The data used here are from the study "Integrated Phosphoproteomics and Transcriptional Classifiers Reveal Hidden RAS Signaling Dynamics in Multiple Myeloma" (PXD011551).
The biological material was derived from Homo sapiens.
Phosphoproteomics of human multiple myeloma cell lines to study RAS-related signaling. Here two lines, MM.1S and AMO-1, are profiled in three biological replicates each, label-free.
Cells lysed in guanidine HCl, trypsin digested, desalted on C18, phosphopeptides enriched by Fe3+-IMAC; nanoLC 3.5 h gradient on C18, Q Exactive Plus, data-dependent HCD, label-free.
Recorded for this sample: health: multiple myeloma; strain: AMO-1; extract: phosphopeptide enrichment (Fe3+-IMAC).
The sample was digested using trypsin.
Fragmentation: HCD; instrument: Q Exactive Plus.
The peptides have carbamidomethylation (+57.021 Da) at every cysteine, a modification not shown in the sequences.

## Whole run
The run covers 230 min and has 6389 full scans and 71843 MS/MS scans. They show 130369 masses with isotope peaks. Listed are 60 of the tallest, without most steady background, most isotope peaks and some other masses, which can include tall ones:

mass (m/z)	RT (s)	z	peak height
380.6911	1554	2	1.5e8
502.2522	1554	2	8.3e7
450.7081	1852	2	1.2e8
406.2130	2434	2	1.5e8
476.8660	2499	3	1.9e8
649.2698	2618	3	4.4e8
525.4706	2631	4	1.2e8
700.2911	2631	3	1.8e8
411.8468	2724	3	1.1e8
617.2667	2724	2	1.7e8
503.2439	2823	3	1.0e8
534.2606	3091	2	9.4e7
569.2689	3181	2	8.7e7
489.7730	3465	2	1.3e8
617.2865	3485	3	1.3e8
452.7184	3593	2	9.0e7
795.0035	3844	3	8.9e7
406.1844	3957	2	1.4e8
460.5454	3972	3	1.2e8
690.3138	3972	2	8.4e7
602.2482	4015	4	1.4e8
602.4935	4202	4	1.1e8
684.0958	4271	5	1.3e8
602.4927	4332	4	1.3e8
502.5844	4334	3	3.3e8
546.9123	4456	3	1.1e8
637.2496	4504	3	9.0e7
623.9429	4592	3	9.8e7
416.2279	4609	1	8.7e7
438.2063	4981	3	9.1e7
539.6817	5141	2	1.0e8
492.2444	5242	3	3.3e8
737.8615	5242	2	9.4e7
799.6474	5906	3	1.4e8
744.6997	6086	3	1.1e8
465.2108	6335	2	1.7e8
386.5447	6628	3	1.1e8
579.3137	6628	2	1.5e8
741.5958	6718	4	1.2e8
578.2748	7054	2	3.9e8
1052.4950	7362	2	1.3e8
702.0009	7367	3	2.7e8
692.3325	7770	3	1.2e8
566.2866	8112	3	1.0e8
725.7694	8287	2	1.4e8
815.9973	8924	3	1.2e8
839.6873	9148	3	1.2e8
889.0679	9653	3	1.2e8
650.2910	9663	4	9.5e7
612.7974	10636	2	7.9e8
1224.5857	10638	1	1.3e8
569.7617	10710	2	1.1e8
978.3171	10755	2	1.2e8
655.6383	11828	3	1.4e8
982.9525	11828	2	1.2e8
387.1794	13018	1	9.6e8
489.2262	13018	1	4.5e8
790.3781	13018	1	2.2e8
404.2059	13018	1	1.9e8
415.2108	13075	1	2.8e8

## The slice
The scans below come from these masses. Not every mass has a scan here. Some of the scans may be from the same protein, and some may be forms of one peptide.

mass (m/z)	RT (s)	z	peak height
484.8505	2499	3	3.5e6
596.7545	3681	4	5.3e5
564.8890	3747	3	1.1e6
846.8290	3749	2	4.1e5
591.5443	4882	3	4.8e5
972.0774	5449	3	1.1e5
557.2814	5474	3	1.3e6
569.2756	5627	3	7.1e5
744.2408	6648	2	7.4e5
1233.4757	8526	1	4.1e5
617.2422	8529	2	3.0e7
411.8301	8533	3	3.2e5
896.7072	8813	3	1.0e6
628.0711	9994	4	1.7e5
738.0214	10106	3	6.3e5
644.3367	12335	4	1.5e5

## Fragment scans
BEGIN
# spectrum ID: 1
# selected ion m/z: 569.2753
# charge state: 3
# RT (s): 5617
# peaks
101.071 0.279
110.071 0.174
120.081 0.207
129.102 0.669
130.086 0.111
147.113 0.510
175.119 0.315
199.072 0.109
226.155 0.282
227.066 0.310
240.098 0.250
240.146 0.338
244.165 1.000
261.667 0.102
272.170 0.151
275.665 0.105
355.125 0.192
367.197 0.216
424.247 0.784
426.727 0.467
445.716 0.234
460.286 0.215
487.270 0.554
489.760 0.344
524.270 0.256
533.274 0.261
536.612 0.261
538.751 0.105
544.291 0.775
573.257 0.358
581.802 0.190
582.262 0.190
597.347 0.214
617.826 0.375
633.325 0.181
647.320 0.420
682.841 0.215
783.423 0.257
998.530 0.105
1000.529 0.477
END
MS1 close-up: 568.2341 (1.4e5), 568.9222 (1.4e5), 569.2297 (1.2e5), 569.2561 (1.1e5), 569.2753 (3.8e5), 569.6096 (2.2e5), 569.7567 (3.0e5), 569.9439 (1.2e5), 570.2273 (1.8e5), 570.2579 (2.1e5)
Best hit: RRPS[+79.9663]ALEADSPMAPK (0.99)
Source protein: Kinesin-like protein KIF18B (KIF18B, Q86Y91)
Matched peaks:
129.102  y1-H2O
130.086  y1-NH3
147.113  y1
226.155  y2-H2O
240.146  b4-H3PO4²⁺
244.165  y2
275.665  b5-H3PO4²⁺
445.716  b7²⁺
489.760  b9-H3PO4²⁺
533.274  b10-H3PO4²⁺
536.612  precursor-H3PO4³⁺
538.751  b9²⁺
573.257  b10-H2O²⁺
581.802  b11-H3PO4²⁺
582.262  b10²⁺
647.320  b12-H3PO4²⁺
682.841  b13-H3PO4²⁺

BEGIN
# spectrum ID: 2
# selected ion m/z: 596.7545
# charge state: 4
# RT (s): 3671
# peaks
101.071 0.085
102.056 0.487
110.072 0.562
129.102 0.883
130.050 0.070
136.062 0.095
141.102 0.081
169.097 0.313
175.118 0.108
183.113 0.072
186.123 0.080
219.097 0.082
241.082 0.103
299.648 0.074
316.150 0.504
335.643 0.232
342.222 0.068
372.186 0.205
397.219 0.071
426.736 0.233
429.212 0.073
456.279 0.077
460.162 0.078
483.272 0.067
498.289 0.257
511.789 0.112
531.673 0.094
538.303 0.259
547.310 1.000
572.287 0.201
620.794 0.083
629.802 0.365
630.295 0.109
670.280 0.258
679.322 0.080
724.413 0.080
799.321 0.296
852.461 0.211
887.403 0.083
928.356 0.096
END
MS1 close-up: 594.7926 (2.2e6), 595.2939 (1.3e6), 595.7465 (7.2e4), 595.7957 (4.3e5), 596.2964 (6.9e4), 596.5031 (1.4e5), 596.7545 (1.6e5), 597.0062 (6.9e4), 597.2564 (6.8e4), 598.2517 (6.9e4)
Best hit: unidentified

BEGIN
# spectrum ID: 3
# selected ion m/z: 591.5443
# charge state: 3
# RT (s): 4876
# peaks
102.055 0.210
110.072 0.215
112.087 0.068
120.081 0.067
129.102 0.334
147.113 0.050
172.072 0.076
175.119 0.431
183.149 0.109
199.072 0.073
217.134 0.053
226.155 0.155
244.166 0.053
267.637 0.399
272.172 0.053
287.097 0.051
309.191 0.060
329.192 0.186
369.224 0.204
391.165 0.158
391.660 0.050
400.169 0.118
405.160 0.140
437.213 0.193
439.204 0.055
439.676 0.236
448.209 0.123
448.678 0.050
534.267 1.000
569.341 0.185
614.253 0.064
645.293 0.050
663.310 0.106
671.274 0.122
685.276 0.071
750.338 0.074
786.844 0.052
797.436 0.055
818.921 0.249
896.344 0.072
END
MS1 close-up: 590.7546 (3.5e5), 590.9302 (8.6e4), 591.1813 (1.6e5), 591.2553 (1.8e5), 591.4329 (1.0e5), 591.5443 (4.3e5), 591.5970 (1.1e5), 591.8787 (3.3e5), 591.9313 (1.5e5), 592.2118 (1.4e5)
Best hit: ERSDS[+79.9663]GGS[+79.9663]SSEPFDR (0.25); or ERSDS[+79.9663]GGSS[+79.9663]SEPFDR (0.20); or ERS[+79.9663]DSGGS[+79.9663]SSEPFDR (0.20); or ERS[+79.9663]DSGGSS[+79.9663]SEPFDR (0.20)
Source protein: Protein PRRC2A (PRRC2A, P48634)
Matched peaks (best match):
102.055  a1
112.087  immonium R-NH3
120.081  immonium F
175.119  y1
267.637  y4²⁺
437.213  y3
534.267  y4
614.253  b6-H3PO4
645.293  y5-H2O
663.310  y5
671.274  b7-H3PO4
750.338  y6

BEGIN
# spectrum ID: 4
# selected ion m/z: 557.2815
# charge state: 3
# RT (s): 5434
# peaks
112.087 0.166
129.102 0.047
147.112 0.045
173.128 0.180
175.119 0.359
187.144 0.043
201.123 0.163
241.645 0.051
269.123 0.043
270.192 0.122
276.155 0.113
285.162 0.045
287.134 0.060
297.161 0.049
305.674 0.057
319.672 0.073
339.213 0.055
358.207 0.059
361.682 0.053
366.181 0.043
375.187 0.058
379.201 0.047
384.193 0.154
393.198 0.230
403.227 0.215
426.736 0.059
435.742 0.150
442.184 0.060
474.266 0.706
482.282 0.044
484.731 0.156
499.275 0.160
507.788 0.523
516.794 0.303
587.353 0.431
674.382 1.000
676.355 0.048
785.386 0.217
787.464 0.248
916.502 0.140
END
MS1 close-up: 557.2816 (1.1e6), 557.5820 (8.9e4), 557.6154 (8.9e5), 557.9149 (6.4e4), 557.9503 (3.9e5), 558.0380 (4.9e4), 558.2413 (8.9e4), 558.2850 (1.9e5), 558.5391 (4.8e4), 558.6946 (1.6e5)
Best hit: RKQS[+79.9663]SSEISLAVER (0.85); or RKQSS[+79.9663]SEISLAVER (0.15)
Source protein: Protein PRRC2A (PRRC2A, P48634)
Matched peaks (best match):
112.087  immonium R-NH3
173.128  internal IS-CO
175.119  y1
201.123  internal IS
241.645  b4-H3PO4²⁺
285.162  b5-H3PO4²⁺
287.134  y2-NH3
393.198  b7-H3PO4²⁺
403.227  y3
442.184  b7²⁺
474.266  y4
482.282  b4-H3PO4
587.353  y5
674.382  y6
785.386  b7-H3PO4
787.464  y7
916.502  y8

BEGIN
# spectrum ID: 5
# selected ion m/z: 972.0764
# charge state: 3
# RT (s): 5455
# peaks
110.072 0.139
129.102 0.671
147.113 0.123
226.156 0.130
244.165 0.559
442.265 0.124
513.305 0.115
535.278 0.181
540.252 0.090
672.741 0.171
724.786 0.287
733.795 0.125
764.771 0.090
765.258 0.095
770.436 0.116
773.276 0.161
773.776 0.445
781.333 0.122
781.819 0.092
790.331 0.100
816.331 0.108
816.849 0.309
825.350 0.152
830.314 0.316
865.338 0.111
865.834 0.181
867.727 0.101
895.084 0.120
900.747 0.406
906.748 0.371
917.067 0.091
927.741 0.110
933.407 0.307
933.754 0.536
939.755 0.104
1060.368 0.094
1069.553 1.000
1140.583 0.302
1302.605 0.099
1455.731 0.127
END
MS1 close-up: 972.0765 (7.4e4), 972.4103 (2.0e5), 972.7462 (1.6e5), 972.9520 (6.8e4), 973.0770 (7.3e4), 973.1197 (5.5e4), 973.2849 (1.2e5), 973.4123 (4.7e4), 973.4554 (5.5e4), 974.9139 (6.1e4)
Best hit: QRGS[+79.9663]ETGS[+79.9663]ETHESDLAPSDKEAPTPK (0.20); or QRGS[+79.9663]ETGSET[+79.9663]HESDLAPSDKEAPTPK (0.15); or QRGSETGS[+79.9663]ET[+79.9663]HESDLAPSDKEAPTPK (0.10); or QRGS[+79.9663]ET[+79.9663]GSETHESDLAPSDKEAPTPK (0.10)
Source protein: Protein PRRC2A (PRRC2A, P48634), if the peptide is right
Matched peaks (best match):
110.072  immonium H
129.102  y1-H2O
147.113  y1
226.156  y2-H2O
244.165  y2
442.265  y4
513.305  y5
535.278  y10²⁺
540.252  b5-H3PO4
765.258  b13-NH3²⁺
770.436  y7
1069.553  y10
1140.583  y11
1455.731  y14

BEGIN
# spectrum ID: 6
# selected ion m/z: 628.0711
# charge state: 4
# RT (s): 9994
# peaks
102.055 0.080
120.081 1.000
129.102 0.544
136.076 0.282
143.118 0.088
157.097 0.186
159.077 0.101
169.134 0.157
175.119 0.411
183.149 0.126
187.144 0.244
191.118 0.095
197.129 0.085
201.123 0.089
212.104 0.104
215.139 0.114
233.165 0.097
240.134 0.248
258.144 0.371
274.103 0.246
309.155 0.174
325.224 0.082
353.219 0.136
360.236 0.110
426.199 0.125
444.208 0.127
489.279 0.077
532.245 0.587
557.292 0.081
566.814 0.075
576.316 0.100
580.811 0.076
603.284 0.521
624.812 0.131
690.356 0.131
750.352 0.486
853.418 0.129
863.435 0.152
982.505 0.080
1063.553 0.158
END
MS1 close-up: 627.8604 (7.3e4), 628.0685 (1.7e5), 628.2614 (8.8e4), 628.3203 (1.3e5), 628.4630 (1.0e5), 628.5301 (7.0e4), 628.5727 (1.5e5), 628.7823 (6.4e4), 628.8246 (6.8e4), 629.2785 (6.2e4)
Best hit: GVTIPYRPKPSSS[+79.9663]PVIFAGGQDR (0.55); or GVTIPYRPKPSS[+79.9663]SPVIFAGGQDR (0.15); or GVTIPYRPKPS[+79.9663]SSPVIFAGGQDR (0.15)
Source protein: Poly(rC)-binding protein 2 (PCBP2, Q15366)
Matched peaks (best match):
120.081  immonium F
129.102  a2
136.076  immonium Y
157.097  b2
169.134  internal PV-CO
175.119  y1
187.144  internal TI-CO
197.129  internal PV
201.123  internal VT
215.139  internal TI
240.134  b3-H2O
258.144  b3
353.219  b4-H2O
532.245  y5
603.284  y6
750.352  y7
863.435  y8

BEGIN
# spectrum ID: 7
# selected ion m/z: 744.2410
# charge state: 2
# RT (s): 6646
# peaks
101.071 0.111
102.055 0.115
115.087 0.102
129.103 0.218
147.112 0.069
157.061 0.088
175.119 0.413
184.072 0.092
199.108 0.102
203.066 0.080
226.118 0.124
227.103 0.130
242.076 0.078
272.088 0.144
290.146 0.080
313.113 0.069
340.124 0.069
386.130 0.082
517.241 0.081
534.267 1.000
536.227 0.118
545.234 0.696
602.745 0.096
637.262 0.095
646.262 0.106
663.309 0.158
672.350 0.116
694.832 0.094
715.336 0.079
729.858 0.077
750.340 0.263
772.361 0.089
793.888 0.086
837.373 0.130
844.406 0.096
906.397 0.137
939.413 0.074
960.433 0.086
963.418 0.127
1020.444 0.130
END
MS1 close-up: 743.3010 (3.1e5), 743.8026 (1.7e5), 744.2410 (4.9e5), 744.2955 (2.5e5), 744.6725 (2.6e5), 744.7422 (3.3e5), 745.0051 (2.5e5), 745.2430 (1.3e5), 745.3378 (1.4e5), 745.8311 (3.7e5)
Best hit: SDS[+79.9663]GGS[+79.9663]SSEPFDR (0.90); or S[+79.9663]DSGGS[+79.9663]SSEPFDR (0.10)
Source protein: Protein PRRC2A (PRRC2A, P48634)
Matched peaks (best match):
102.055  immonium E
175.119  y1
199.108  internal EP-CO
203.066  b2
227.103  internal EP
272.088  b3-H3PO4
290.146  y2
386.130  b5-H3PO4
517.241  y4-NH3
534.267  y4
663.309  y5
750.340  y6
837.373  y7
906.397  y8-H3PO4
963.418  y9-H3PO4
1020.444  y10-H3PO4

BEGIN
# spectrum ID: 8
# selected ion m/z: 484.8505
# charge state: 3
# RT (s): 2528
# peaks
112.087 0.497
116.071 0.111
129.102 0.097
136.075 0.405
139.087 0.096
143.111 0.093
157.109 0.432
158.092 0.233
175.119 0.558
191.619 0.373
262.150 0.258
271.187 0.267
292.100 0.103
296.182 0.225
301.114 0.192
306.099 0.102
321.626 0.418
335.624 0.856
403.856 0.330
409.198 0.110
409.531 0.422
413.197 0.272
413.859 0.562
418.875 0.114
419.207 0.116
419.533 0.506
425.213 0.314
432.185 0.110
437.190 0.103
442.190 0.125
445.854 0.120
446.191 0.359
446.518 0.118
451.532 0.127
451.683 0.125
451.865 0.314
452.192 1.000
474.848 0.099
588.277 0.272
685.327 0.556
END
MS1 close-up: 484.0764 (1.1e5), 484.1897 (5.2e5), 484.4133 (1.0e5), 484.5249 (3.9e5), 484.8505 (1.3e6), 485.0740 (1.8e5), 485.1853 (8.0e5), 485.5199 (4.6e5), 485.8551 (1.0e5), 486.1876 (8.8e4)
Best hit: unassigned

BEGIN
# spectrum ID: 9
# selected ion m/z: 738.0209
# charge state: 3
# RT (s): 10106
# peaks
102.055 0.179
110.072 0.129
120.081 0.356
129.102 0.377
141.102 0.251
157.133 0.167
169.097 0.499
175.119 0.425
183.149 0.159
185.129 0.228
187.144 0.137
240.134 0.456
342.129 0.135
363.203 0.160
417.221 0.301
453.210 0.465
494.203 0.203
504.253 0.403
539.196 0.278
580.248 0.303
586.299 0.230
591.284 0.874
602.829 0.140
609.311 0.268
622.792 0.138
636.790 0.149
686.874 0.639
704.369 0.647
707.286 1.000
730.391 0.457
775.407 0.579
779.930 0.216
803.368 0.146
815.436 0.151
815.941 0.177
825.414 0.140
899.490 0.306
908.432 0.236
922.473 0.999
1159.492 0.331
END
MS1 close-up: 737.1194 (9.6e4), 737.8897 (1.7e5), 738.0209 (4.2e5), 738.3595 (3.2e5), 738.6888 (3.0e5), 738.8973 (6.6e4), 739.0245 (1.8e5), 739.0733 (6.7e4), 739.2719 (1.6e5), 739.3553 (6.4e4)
Best hit: RSS[+79.9663]GAPAPGSGATIFALSSGQGR (0.45); or RS[+79.9663]SGAPAPGSGATIFALSSGQGR (0.45)
Source protein: 5-taurinomethyluridine-[tRNA] synthase subunit GTPB3, mitochondrial (GTPBP3, Q969Y2)
Matched peaks (best match):
120.081  immonium F
141.102  internal AP-CO
157.133  internal AL-CO
169.097  internal AP
175.119  y1
185.129  internal AL
240.134  internal APA
417.221  y4
494.203  b11-H2O²⁺
504.253  y5
539.196  b5
580.248  b13-H2O²⁺
591.284  y6
609.311  b7-H3PO4
636.790  b14-H2O²⁺
704.369  y7
707.286  b7
775.407  y8
922.473  y9
1159.492  b13-H2O

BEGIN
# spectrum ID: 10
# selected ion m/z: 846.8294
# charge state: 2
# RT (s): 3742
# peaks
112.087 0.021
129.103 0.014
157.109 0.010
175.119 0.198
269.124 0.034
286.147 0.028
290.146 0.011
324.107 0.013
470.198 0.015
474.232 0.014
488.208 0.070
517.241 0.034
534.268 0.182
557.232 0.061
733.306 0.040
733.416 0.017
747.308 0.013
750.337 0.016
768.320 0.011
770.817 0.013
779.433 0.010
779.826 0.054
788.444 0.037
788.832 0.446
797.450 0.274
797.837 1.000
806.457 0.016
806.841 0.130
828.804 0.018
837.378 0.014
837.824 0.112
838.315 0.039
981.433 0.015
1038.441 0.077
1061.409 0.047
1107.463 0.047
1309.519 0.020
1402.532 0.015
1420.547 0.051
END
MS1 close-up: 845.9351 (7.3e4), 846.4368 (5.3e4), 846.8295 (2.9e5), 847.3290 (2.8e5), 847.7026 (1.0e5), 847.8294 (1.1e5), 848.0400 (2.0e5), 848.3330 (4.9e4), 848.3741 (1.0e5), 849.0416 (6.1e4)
Against scan 7, this peptide measures about 205.18 Da heavier. The peaks in common include scan 7's y1, y2, y4, y6 and y7.
Best hit: ERSDS[+79.9663]GGSSSEPFDR (0.98)
Source protein: Protein PRRC2A (PRRC2A, P48634)
Matched peaks:
112.087  immonium R-NH3
157.109  y1-H2O
175.119  y1
269.124  b2-NH3
286.147  b2
290.146  y2
470.198  b4-H2O
488.208  b4
517.241  y4-NH3
534.268  y4
557.232  b5-H3PO4
733.306  y6-NH3
750.337  y6
797.837  precursor-H3PO4²⁺
837.378  y7
837.824  precursor-H2O²⁺
838.315  precursor-NH3²⁺
981.433  y9
1038.441  y10
1061.409  b11-H3PO4
1107.463  y11-H3PO4
1309.519  y13-H3PO4
1420.547  b14-H3PO4

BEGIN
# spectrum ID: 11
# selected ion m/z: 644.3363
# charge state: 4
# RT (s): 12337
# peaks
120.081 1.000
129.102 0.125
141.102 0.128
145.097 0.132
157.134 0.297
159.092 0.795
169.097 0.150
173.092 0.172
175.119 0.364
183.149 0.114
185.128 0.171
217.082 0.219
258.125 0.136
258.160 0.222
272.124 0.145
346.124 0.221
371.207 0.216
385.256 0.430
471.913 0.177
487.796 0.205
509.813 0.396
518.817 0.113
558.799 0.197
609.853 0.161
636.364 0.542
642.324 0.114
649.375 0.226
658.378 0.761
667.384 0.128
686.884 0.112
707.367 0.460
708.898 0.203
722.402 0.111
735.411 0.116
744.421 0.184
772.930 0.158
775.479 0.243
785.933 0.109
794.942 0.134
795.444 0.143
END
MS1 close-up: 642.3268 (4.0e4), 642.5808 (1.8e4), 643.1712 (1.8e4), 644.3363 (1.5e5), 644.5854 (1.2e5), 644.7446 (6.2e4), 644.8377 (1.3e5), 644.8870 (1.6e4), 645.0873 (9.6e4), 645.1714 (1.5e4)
Best hit: LAWVGDVFTATPAEPRPLTS[+79.9663]PLR (0.80); or LAWVGDVFTATPAEPRPLT[+79.9663]SPLR (0.15)
Source protein: Protein PRRC2A (PRRC2A, P48634)
Matched peaks (best match):
120.081  immonium F
141.102  internal PA-CO
145.097  internal TA-CO
157.134  a2
159.092  immonium W
169.097  internal PA
173.092  internal TA
175.119  y1
185.128  b2
258.125  internal AW
272.124  internal VGD
371.207  b3
385.256  y3
471.913  y12³⁺
509.813  y9-H3PO4²⁺
558.799  y9²⁺
609.853  y11-H3PO4²⁺
642.324  b6
658.378  y12-H3PO4²⁺
707.367  y12²⁺
708.898  y13-H3PO4²⁺
744.421  y14-H3PO4²⁺
794.942  y15-H3PO4²⁺
795.444  y15-H3PO4²⁺ iso1

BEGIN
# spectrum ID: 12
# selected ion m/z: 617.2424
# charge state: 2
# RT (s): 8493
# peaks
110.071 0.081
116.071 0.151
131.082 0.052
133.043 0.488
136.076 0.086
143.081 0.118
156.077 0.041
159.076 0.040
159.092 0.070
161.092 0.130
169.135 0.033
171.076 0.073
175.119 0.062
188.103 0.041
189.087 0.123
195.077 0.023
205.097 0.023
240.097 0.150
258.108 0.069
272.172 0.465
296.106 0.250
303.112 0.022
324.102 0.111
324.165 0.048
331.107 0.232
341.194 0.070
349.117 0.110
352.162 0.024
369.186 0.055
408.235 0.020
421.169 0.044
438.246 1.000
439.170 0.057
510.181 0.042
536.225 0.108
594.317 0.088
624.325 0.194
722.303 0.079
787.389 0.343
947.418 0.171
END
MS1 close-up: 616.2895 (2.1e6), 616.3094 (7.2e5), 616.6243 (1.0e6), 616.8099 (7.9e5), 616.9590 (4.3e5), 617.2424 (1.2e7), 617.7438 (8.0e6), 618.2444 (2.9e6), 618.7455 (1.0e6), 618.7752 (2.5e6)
Best hit: AADVFMCS[+79.9663]PR (0.99)
Source protein: MLX-interacting protein (MLXIP, Q9HAP2)
Matched peaks:
133.043  immonium C(cam)
143.081  b2
175.119  y1
240.097  b3-H2O
258.108  b3
272.172  y2
341.194  y3-H3PO4
439.170  y3

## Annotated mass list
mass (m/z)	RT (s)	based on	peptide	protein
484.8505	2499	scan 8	no label	-
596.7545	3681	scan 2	no label	-
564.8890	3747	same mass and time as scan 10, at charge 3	ERSDS[+79.9663]GGSSSEPFDR	PRRC2A
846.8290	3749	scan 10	ERSDS[+79.9663]GGSSSEPFDR	PRRC2A
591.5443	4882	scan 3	ERSDS[+79.9663]GGS[+79.9663]SSEPFDR (site uncertain)	PRRC2A
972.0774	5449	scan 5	QRGS[+79.9663]ETGS[+79.9663]ETHESDLAPSDKEAPTPK (only a guess)	PRRC2A, if the peptide is right
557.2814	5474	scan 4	RKQS[+79.9663]SSEISLAVER (site uncertain)	PRRC2A
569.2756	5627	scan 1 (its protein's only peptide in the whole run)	RRPS[+79.9663]ALEADSPMAPK	KIF18B (rests on one peptide)
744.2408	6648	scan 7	SDS[+79.9663]GGS[+79.9663]SSEPFDR (site uncertain)	PRRC2A
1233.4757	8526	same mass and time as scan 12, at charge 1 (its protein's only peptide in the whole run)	AADVFMCS[+79.9663]PR	MLXIP (rests on one peptide)
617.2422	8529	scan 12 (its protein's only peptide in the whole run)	AADVFMCS[+79.9663]PR	MLXIP (rests on one peptide)
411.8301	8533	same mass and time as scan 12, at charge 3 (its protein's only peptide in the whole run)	AADVFMCS[+79.9663]PR	MLXIP (rests on one peptide)
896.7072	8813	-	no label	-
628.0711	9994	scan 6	GVTIPYRPKPSSS[+79.9663]PVIFAGGQDR (site uncertain)	PCBP2
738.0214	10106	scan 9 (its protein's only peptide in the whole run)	RSS[+79.9663]GAPAPGSGATIFALSSGQGR (site uncertain)	GTPBP3 (rests on one peptide)
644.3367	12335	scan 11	LAWVGDVFTATPAEPRPLTS[+79.9663]PLR (site uncertain)	PRRC2A

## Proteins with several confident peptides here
- Scans 3, 4, 7, 10 and 11: 4 peptides of Protein PRRC2A (PRRC2A, P48634). These scans cover residues 453-466, 757-771 and 789-811 of its 2157 residues. Scan 5 may belong here too.